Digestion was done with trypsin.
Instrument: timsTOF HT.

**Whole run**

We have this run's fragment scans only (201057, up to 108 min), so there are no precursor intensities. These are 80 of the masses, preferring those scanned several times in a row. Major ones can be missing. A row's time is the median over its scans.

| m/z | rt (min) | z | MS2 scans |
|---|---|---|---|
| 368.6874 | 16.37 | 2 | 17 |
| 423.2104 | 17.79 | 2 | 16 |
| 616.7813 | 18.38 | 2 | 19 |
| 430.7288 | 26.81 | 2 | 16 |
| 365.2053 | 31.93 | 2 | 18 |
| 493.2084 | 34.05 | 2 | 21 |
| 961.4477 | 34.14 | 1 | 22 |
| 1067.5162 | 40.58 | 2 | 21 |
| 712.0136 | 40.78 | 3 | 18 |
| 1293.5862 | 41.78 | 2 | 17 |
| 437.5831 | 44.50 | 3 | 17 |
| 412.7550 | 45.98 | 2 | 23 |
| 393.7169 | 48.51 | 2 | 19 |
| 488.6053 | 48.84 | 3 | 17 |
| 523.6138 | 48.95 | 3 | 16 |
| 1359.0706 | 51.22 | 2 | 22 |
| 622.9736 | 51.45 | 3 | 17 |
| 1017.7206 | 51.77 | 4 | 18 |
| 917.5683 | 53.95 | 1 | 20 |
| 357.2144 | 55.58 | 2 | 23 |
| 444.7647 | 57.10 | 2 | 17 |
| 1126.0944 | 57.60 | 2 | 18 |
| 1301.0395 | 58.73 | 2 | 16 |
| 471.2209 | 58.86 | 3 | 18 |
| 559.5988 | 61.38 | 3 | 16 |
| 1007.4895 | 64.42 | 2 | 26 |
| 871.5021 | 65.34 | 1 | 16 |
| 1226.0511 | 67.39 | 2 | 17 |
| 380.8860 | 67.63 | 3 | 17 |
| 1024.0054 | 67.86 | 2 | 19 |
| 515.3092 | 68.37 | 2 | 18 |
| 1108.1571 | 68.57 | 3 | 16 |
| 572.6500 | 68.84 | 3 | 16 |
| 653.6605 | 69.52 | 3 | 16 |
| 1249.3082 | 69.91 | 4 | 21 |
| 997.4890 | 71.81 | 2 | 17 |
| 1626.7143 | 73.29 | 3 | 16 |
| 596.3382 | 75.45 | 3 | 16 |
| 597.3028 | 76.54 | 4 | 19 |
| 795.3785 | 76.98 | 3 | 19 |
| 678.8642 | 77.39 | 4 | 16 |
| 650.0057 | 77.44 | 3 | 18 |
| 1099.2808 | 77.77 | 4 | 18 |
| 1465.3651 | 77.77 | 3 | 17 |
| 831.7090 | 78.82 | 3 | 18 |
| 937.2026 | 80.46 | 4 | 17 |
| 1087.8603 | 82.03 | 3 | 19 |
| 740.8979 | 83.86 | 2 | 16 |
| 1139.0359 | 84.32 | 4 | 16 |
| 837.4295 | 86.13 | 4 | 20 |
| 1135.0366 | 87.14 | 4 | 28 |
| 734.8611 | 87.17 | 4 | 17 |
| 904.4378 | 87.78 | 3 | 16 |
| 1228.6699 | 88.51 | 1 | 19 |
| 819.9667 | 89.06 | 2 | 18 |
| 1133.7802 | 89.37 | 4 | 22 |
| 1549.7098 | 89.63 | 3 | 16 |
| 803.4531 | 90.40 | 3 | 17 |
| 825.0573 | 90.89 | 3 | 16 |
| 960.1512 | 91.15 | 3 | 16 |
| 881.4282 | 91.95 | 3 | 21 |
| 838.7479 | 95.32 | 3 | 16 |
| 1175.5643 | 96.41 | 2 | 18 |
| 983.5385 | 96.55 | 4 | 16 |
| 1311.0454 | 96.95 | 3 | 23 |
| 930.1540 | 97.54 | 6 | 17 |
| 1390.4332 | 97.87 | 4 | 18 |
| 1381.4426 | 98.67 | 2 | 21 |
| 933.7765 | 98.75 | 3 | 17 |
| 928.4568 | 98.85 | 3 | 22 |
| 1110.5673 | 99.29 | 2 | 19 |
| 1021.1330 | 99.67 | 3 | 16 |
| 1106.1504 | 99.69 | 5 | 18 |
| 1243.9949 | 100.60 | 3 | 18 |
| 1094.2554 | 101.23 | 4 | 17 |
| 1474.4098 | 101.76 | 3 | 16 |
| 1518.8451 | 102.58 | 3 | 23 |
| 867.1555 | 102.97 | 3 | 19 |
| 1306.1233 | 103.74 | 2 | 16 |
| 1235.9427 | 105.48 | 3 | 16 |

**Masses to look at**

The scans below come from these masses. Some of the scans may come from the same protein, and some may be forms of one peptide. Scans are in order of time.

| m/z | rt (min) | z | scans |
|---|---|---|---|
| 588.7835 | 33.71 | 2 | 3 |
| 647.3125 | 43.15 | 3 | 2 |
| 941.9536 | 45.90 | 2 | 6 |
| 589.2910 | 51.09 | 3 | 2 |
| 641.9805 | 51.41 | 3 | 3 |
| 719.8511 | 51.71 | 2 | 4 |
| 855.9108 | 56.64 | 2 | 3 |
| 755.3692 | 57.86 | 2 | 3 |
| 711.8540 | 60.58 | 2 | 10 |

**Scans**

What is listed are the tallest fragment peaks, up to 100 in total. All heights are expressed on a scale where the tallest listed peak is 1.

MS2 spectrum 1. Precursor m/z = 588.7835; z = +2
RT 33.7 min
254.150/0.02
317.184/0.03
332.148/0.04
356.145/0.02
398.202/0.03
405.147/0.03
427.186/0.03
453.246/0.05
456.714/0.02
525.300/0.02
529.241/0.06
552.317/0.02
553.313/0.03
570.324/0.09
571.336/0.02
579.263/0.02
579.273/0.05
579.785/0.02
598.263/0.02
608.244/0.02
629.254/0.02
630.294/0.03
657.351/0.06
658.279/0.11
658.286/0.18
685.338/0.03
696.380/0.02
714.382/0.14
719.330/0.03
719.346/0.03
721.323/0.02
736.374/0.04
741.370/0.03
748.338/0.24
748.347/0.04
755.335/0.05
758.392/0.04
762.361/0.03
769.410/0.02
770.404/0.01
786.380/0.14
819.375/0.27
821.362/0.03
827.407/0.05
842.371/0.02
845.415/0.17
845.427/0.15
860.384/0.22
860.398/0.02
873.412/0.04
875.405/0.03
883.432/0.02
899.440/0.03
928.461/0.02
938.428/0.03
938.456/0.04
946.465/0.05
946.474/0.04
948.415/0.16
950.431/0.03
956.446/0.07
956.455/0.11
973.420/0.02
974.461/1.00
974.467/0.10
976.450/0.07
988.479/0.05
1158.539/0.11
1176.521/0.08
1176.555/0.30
Shortlist:
  TSKPGVSGMEPS: 0.99
Source protein: Uncharacterized protein (A0A6M4B9T0, Pseudomonas phage Epa15)
Peak identities:
254.150  int. PGV
317.184  b3
332.148  y3
398.202  int. PGVSG
405.147  int. SGME
453.246  b5-18
529.241  int. PGVSGM
552.317  b6-18
570.324  b6
579.785  prec-18^2+
657.351  b7
696.380  b8-18
714.382  b8
827.407  b9-18
842.371  y9-18
845.415  b9
860.384  y9
946.465  a10
956.455  b10-18
974.461  b10
988.479  y10
1176.555  prec

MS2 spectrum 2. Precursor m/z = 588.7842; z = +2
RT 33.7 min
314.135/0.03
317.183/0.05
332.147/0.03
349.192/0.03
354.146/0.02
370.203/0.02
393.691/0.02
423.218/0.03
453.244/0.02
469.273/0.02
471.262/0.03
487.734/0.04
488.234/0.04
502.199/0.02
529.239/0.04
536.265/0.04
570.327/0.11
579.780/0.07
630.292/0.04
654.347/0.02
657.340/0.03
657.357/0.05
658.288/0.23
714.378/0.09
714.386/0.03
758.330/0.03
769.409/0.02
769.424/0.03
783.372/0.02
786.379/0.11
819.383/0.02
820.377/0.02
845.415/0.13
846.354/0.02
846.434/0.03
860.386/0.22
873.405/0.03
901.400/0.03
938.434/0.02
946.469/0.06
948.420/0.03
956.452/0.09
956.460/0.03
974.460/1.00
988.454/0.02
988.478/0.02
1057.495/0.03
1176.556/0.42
Same precursor as scan 1 and at about the same time. Shared peaks include scan 1's b6, b7, b8, b9, b10, y3, y9 and y10.
Shortlist:
  TSKPGVSGMEPS: 0.99
Source protein: Uncharacterized protein (A0A6M4B9T0, Pseudomonas phage Epa15)
Peak identities:
314.135  y3-18
317.183  b3
332.147  y3
423.218  b9^2+
453.244  b5-18
471.262  b5
487.734  b10^2+
488.234  b10^2+ M+1
502.199  y5-18
536.265  b11^2+
570.327  b6
579.780  prec-18^2+
657.357  b7
714.378  b8
845.415  b9
860.386  y9
946.469  a10
956.452  b10-18
974.460  b10
988.478  y10
1057.495  y11-18
1176.556  prec

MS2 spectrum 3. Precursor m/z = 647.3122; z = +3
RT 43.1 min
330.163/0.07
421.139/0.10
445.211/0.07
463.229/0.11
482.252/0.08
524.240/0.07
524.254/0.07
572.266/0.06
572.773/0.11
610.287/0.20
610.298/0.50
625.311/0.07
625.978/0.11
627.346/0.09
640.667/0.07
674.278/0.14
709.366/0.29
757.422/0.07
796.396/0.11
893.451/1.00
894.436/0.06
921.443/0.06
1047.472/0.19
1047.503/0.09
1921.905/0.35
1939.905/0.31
Shortlist:
  TSK(cam)PGVSGM(ox)EPSVFSSNR: 0.25
  (cam)-TSKPGVSGM(ox)EPSVFSSNR: 0.10
Source protein: Uncharacterized protein (A0A6M4B9T0, Pseudomonas phage Epa15), if the peptide is right
Peak identities (first sequence):
421.139  int. SGM(ox)E
445.211  y4-18
463.229  y4
524.240  b10^2+
572.773  b11^2+
610.298  y5
625.978  prec-64^3+
627.346  b6
709.366  y6
796.396  y7
893.451  y8
1047.472  b10

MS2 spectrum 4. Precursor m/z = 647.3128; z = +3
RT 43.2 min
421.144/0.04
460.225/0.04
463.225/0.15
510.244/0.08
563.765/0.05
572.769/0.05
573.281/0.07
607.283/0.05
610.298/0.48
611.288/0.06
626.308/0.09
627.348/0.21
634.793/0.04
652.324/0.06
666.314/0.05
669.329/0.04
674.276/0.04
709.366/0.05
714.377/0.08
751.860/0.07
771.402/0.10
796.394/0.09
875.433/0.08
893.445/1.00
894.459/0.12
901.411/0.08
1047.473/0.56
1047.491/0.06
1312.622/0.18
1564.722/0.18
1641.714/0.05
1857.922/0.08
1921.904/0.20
Shortlist:
  TSK(cam)PGVSGM(ox)EPSVFSSNR: 0.40
  (cam)-TSKPGVSGM(ox)EPSVFSSNR: 0.30
Source protein: Uncharacterized protein (A0A6M4B9T0, Pseudomonas phage Epa15), if the peptide is right
Peak identities (first sequence):
463.225  y4
563.765  b11-18^2+
572.769  b11^2+
607.283  b12-18^2+
610.298  y5
627.348  b6
709.366  y6
714.377  b7
771.402  b8
796.394  y7
875.433  y8-18
893.445  y8
901.411  b9-17
1047.473  b10
1312.622  b13-18
1564.722  b15

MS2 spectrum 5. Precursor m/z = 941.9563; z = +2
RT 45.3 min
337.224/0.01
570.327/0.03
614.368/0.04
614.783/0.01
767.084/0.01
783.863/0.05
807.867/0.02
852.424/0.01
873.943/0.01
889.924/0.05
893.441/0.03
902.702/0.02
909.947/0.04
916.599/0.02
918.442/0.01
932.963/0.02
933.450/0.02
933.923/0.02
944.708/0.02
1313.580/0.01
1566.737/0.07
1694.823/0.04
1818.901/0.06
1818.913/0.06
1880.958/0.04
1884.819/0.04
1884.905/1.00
Relative to scan 2, the neutral mass is about 706.34 Da heavier. Recurring here: scan 2's b6. Moved by the same mass: scan 2's y9 to 1566.737 (y15 here), y10 to 1694.823 (y16 here).
Shortlist:
  TSKPGVSGM(ox)EPSVFSSNR: 0.60
Source protein: Uncharacterized protein (A0A6M4B9T0, Pseudomonas phage Epa15), if the peptide is right
Peak identities:
570.327  b6
783.863  y15^2+
893.441  y8
932.963  prec-18^2+
933.450  prec-17^2+
1313.580  y12
1566.737  y15
1694.823  y16

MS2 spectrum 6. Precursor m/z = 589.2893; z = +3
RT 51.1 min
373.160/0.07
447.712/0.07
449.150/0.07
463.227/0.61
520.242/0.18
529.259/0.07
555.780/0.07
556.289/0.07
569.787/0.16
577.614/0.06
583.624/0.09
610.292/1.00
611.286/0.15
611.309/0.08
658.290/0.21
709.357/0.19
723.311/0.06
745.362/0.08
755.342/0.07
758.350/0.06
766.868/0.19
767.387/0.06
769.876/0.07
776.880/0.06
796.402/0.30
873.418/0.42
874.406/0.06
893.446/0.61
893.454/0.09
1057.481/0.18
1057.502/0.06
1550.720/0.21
Shortlist:
  SKPGVSGMEPSVFSSNR: 0.90
Source protein: Uncharacterized protein (A0A6M4B9T0, Pseudomonas phage Epa15)
Peak identities:
463.227  y4
520.242  b11-18^2+
529.259  b11^2+
569.787  b12-18^2+
583.624  prec-17^3+
610.292  y5
709.357  y6
766.868  y15-18^2+
796.402  y7
873.418  b9
893.446  y8
1057.502  b11
1550.720  y15

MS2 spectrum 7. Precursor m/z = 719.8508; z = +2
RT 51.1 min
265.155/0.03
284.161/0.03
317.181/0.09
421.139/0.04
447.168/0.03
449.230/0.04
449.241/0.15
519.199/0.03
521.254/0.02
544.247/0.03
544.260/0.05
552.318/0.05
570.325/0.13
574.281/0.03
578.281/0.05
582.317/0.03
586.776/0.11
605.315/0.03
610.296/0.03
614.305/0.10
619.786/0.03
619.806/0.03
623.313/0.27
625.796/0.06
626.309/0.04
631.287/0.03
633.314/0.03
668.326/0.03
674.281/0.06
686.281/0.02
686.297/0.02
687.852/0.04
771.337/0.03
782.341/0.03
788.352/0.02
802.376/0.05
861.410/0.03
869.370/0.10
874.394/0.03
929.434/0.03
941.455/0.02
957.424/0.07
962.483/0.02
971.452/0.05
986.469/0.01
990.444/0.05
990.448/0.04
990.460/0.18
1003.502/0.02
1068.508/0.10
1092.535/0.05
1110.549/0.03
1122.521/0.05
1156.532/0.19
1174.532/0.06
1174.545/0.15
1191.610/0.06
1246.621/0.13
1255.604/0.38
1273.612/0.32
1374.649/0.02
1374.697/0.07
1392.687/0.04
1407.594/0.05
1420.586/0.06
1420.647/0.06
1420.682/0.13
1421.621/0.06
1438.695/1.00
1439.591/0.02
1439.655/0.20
Relative to scan 2, this peptide measures about 262.13 Da heavier. Shared peaks include that scan's b3 and b6. Moved by the same mass: scan 2's y9 to 1122.521 (y11 here).
Shortlist:
  TSKPGVSGM(ox)EPSVF: 0.99
Source protein: Uncharacterized protein (A0A6M4B9T0, Pseudomonas phage Epa15)
Peak identities:
265.155  y2
284.161  int. PSV
317.181  b3
421.139  int. SGM(ox)E
449.241  y4
544.260  b11^2+
552.318  b6-18
570.325  b6
578.281  y5
687.852  prec-64^2+
782.341  y7
861.410  b9
869.370  y8
990.460  b10
1110.549  b12-64
1122.521  y11
1156.532  b12-18
1174.545  b12
1255.604  b13-18
1273.612  b13
1438.695  prec

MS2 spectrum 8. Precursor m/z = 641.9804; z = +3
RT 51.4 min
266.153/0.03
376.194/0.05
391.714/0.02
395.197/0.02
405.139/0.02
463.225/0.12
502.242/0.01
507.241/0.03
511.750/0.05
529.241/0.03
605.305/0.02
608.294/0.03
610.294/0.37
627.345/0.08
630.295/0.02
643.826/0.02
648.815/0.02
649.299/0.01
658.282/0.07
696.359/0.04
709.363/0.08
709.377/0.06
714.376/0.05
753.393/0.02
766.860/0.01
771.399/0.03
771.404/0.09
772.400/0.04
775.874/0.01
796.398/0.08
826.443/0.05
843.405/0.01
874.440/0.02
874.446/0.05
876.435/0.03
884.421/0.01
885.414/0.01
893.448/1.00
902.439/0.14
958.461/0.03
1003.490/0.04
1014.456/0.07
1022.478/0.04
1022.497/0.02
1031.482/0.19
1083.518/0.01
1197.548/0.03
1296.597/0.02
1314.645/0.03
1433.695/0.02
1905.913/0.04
Compared with scan 6, this peptide measures about 158.07 Da heavier. The peaks in common include that scan's y4, y5, y6, y7 and y8. Shifted by that mass, divided by the ion's charge: that scan's b9 to 1031.482 (b10 here), b11^2+ to 608.294 (b12^2+ here).
Shortlist:
  TSK(cam)PGVSGMEPSVFSSNR: 0.65
  (cam)-TSKPGVSGMEPSVFSSNR: 0.05
Source protein: Uncharacterized protein (A0A6M4B9T0, Pseudomonas phage Epa15), if the peptide is right
Peak identities (first sequence):
376.194  y3
463.225  y4
507.241  b10-18^2+
511.750  y9^2+
529.241  int. PGVSGM
608.294  b12^2+
610.294  y5
627.345  b6
648.815  b13-18^2+
649.299  y12^2+
696.359  b7-18
709.363  y6
714.376  b7
753.393  b8-18
766.860  y15-18^2+
771.399  b8
775.874  y15^2+
796.398  y7
874.446  a9
884.421  b9-18
885.414  b9-17
893.448  y8
902.439  b9
1003.490  a10
1014.456  b10-17
1022.497  y9
1031.482  b10
1197.548  b12-18
1314.645  b13

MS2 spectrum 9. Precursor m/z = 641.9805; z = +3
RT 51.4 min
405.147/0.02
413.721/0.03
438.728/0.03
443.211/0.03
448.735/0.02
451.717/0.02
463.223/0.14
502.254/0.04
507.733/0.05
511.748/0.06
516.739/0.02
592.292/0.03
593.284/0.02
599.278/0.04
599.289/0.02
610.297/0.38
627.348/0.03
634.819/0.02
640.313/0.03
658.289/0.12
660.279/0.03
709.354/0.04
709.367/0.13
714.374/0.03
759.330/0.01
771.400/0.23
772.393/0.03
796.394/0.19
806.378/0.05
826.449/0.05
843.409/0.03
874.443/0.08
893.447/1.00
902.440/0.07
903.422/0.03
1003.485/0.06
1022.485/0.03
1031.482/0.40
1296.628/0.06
Shortlist:
  TSK(cam)PGVSGMEPSVFSSNR: 0.50
  (cam)-TSKPGVSGMEPSVFSSNR: 0.25
Source protein: Uncharacterized protein (A0A6M4B9T0, Pseudomonas phage Epa15), if the peptide is right
Peak identities (first sequence):
443.211  b9-17^2+
451.717  b9^2+
463.223  y4
507.733  b10-17^2+
511.748  y9^2+
592.292  y5-18
599.278  b12-18^2+
610.297  y5
627.348  b6
709.367  y6
714.374  b7
771.400  b8
796.394  y7
874.443  a9
893.447  y8
902.440  b9
903.422  y17-17^2+
1003.485  a10
1022.485  y9
1031.482  b10
1296.628  b13-18

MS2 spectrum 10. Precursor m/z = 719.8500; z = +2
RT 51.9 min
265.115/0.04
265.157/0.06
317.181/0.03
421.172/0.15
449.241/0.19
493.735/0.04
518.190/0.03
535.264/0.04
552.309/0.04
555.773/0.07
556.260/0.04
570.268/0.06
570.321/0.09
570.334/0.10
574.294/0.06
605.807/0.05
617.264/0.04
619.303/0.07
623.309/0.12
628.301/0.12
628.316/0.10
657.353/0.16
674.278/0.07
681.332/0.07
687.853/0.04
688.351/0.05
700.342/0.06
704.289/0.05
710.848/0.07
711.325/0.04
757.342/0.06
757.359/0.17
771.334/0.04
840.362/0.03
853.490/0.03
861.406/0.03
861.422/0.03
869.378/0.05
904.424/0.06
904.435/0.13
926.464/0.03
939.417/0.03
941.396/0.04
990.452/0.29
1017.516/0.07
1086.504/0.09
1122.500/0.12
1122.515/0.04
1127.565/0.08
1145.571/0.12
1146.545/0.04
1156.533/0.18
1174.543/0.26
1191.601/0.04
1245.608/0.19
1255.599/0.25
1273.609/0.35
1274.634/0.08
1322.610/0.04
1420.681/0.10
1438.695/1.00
The same precursor as scan 7. Recurring here: that scan's b9, b10, b12, b13, y2, y4, y8 and y11.
Shortlist:
  TSKPGVSGM(ox)EPSVF: 0.99
Source protein: Uncharacterized protein (A0A6M4B9T0, Pseudomonas phage Epa15)
Peak identities:
265.157  y2
317.181  b3
449.241  y4
552.309  b6-18
570.321  b6
628.301  b13-18^2+
657.353  b7
687.853  prec-64^2+
688.351  prec-64^2+ M+1
710.848  prec-18^2+
711.325  prec-17^2+
861.406  b9
869.378  y8
904.435  y9-64
926.464  b10-64
990.452  b10
1122.515  y11
1146.545  a12
1156.533  b12-18
1174.543  b12
1245.608  a13
1255.599  b13-18
1273.609  b13
1438.695  prec

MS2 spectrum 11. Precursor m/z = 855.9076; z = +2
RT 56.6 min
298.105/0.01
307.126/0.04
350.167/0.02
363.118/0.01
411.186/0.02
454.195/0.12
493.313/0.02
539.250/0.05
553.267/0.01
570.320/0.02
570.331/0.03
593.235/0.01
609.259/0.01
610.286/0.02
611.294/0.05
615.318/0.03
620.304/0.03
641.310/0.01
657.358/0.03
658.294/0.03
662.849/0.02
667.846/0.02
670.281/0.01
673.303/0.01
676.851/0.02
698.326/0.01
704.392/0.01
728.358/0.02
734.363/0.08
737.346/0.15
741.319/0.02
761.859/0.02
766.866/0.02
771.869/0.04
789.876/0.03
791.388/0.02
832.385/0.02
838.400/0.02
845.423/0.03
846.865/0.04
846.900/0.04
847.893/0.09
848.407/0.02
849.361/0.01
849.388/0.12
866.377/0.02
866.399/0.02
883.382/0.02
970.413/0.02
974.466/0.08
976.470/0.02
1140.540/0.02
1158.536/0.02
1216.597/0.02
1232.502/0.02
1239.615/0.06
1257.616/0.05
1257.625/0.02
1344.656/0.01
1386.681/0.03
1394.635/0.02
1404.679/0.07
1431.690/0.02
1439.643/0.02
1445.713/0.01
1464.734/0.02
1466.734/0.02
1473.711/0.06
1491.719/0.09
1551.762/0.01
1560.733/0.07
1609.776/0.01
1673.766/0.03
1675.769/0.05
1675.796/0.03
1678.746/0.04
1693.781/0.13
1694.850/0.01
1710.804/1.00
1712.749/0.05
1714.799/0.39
Against scan 2, this peptide measures about 534.25 Da heavier. The peaks in common include scan 2's b6, b7, b9 and b10. Moved by the same mass: scan 2's y3 to 866.399 (y8 here), y9 to 1394.635 (y14 here).
Shortlist:
  TSKPGVSGMEPSVFSSN: 0.99
Source protein: Uncharacterized protein (A0A6M4B9T0, Pseudomonas phage Epa15)
Peak identities:
307.126  y3
454.195  y4
553.267  y5
570.320  b6
620.304  b13-18^2+
657.358  b7
737.346  y7
761.859  y15^2+
789.876  b16^2+
845.423  b9
846.900  prec-18^2+
849.361  y8-17
866.399  y8
974.466  b10
1140.540  b12-18
1158.536  b12
1239.615  b13-18
1257.616  b13
1386.681  b14-18
1394.635  y14
1404.679  b14
1473.711  b15-18
1491.719  b15
1560.733  b16-18
1609.776  y16
1710.804  prec

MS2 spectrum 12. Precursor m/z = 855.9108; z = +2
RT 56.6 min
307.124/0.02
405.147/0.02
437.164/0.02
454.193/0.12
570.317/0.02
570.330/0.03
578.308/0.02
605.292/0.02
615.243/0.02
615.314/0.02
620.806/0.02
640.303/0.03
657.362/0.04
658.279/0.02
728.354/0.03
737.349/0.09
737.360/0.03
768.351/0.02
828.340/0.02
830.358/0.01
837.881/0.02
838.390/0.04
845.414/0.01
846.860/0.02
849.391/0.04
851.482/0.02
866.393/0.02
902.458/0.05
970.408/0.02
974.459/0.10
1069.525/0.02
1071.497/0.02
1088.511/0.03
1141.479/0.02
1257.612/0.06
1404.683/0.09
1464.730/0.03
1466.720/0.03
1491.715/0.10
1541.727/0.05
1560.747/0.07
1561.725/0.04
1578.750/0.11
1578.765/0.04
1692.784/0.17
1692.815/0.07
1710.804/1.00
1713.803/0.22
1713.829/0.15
Same precursor as scan 11 and at about the same time. Shared peaks include scan 11's b10, b13, b14, b15, y3, y4, y7 and y8.
Shortlist:
  TSKPGVSGMEPSVFSSN: 0.99
Source protein: Uncharacterized protein (A0A6M4B9T0, Pseudomonas phage Epa15)
Peak identities:
307.124  y3
437.164  y4-17
454.193  y4
570.330  b6
605.292  int. PSVFSS
620.806  b13-17^2+
640.303  y6
657.362  b7
737.349  y7
737.360  b15-18^2+
845.414  b9
866.393  y8
974.459  b10
1071.497  b11
1141.479  y11
1257.612  b13
1404.683  b14
1491.715  b15
1560.747  b16-18
1561.725  b16-17
1578.750  b16
1710.804  prec

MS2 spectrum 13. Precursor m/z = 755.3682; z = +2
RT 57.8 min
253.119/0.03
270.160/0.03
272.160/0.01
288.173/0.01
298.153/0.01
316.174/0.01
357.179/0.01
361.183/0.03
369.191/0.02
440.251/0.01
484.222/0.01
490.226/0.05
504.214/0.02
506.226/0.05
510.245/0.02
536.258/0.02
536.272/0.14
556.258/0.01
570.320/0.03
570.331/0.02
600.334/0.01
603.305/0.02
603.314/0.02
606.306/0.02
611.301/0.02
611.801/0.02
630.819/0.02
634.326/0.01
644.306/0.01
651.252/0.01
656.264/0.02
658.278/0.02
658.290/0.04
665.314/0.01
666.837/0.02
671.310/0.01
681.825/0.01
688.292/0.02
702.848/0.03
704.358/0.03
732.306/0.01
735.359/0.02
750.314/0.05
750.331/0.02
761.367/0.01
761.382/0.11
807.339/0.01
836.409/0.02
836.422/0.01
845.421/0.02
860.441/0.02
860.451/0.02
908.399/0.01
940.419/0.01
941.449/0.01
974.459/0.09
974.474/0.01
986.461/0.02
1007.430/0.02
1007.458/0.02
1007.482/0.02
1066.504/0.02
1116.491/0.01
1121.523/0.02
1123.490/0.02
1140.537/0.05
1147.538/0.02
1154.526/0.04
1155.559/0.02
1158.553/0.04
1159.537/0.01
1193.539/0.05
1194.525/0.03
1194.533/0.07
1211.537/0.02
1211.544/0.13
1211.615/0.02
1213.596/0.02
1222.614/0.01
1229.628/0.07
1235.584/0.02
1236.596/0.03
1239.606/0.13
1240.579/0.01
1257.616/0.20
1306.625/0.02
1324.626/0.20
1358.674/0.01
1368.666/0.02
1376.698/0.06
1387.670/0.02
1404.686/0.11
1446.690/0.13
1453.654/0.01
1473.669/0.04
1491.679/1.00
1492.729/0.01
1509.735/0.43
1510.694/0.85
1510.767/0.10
Relative to scan 11, this peptide measures about 201.08 Da lighter. Recurring here: that scan's b6, b9, b10, b12, b13 and b14. Moved by the same mass: that scan's y4 to 253.119 (y2 here), y7 to 536.272 (y5 here), y8 to 665.314 (y6 here), y14 to 1193.539 (y12 here).
Shortlist:
  TSKPGVSGMEPSVFS: 0.99
Source protein: Uncharacterized protein (A0A6M4B9T0, Pseudomonas phage Epa15)
Peak identities:
253.119  y2
536.258  b11^2+
536.272  y5
570.320  b6
665.314  y6
702.848  b14^2+
845.421  b9
940.419  y9
974.459  b10
1140.537  b12-18
1158.553  b12
1193.539  y12
1194.533  y12 M+1
1229.628  a13
1239.606  b13-18
1240.579  b13-17
1257.616  b13
1376.698  a14
1387.670  b14-17
1404.686  b14
1509.735  prec

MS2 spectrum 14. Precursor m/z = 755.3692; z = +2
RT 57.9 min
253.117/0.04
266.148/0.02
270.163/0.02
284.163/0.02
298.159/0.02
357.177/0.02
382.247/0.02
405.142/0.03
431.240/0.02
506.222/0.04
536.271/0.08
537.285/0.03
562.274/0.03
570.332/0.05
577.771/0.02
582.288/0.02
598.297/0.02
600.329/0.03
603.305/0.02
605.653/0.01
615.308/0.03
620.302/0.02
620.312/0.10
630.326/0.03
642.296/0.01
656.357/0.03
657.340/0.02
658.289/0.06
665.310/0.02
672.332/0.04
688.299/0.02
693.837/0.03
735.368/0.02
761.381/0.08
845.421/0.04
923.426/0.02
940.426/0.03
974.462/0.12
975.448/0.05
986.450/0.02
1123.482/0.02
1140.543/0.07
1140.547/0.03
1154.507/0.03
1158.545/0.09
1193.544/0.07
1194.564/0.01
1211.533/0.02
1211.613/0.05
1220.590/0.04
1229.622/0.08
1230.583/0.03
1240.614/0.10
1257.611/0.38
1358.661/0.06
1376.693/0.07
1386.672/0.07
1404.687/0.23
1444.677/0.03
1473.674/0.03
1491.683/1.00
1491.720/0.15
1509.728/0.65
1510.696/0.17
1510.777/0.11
Same precursor as scan 13 and at about the same time. Shared peaks include that scan's b12, b13, b14, y2, y5, y6, y9 and y12.
Shortlist:
  TSKPGVSGMEPSVFS: 0.99
Source protein: Uncharacterized protein (A0A6M4B9T0, Pseudomonas phage Epa15)
Peak identities:
253.117  y2
266.148  int. PSV-18
284.163  int. PSV
382.247  int. KPGV
405.142  int. SGME
536.271  y5
570.332  b6
620.302  b13-18^2+
665.310  y6
693.837  b14-18^2+
845.421  b9
940.426  y9
974.462  b10
1140.543  b12-18
1158.545  b12
1193.544  y12
1229.622  a13
1257.611  b13
1376.693  a14
1386.672  b14-18
1404.687  b14
1509.728  prec

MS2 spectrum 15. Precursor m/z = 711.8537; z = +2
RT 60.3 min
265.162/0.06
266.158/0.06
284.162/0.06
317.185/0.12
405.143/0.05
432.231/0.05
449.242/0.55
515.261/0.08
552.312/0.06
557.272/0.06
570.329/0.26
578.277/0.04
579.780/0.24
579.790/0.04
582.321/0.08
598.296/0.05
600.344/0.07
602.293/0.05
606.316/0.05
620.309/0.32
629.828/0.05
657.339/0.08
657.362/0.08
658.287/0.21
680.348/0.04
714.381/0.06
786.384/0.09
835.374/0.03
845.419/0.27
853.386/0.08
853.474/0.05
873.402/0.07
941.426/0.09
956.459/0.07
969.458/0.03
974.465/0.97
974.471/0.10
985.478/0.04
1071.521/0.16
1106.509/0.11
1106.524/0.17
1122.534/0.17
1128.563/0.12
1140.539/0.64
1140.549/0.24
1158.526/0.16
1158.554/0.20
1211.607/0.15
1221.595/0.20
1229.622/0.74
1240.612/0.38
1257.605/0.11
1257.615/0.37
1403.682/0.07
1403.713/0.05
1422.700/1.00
Relative to scan 10, the neutral mass is about 15.99 Da lighter. Recurring here: scan 10's b3, b6, b7 and y4. Moved by the same mass: that scan's b9 to 845.419, b10 to 974.465, b12 to 1158.554, b13 to 1257.615, y8 to 853.386.
Shortlist:
  TSKPGVSGMEPSVF: 0.99
Source protein: Uncharacterized protein (A0A6M4B9T0, Pseudomonas phage Epa15)
Peak identities:
284.162  int. PSV
317.185  b3
405.143  int. SGME
449.242  y4
552.312  b6-18
570.329  b6
578.277  y5
579.780  b12^2+
620.309  b13-18^2+
657.362  b7
714.381  b8
835.374  y8-18
845.419  b9
853.386  y8
956.459  b10-18
974.465  b10
1071.521  b11
1106.524  y11
1140.539  b12-18
1158.554  b12
1229.622  a13
1240.612  b13-17
1257.615  b13
1422.700  prec

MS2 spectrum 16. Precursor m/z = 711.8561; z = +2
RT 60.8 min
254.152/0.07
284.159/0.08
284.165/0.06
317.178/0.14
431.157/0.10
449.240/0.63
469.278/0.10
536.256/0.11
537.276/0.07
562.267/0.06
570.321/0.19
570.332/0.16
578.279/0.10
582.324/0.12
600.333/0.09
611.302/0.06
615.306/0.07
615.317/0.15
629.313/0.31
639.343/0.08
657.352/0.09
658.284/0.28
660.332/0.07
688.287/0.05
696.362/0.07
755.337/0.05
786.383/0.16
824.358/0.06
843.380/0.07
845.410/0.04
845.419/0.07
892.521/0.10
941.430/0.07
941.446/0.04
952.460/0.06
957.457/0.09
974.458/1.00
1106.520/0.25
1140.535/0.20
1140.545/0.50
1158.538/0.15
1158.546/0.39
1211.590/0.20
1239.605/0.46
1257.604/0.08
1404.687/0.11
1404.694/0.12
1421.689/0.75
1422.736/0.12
The same precursor as scan 15. The peaks in common include scan 15's b7, b9, b10, b12, b13, y4, y5 and y11.
Shortlist:
  TSKPGVSGMEPSVF: 0.99
Source protein: Uncharacterized protein (A0A6M4B9T0, Pseudomonas phage Epa15)
Peak identities:
284.159  int. PSV
317.178  b3
449.240  y4
536.256  b11^2+
570.321  b6
578.279  y5
629.313  b13^2+
639.343  b7-18
657.352  b7
696.362  b8-18
845.419  b9
952.460  y9
974.458  b10
1106.520  y11
1140.535  b12-18
1158.546  b12
1239.605  b13-18
1257.604  b13

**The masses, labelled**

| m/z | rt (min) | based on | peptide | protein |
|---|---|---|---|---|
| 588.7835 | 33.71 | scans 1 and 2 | TSKPGVSGMEPS | Uncharacterized protein (A0A6M4B9T0) |
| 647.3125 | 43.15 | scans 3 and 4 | TSK(cam)PGVSGM(ox)EPSVFSSNR (only a guess) | Uncharacterized protein (A0A6M4B9T0), if the peptide is right |
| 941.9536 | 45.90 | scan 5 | TSKPGVSGM(ox)EPSVFSSNR (uncertain) | Uncharacterized protein (A0A6M4B9T0), if the peptide is right |
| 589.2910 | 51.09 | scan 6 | SKPGVSGMEPSVFSSNR | Uncharacterized protein (A0A6M4B9T0) |
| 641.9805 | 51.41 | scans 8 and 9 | TSK(cam)PGVSGMEPSVFSSNR (uncertain) | Uncharacterized protein (A0A6M4B9T0), if the peptide is right |
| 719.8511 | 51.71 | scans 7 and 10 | TSKPGVSGM(ox)EPSVF | Uncharacterized protein (A0A6M4B9T0) |
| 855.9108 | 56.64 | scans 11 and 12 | TSKPGVSGMEPSVFSSN | Uncharacterized protein (A0A6M4B9T0) |
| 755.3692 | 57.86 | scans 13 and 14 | TSKPGVSGMEPSVFS | Uncharacterized protein (A0A6M4B9T0) |
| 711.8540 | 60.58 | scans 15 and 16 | TSKPGVSGMEPSVF | Uncharacterized protein (A0A6M4B9T0) |

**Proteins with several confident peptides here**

- Scans 1, 2, 6, 7, 10, 11, 12, 13, 14, 15 and 16: 5 peptides of Uncharacterized protein (A0A6M4B9T0, Pseudomonas phage Epa15). These scans cover residues 607-624 of its 765 residues. Scans 3, 4, 5, 8 and 9 may belong here too.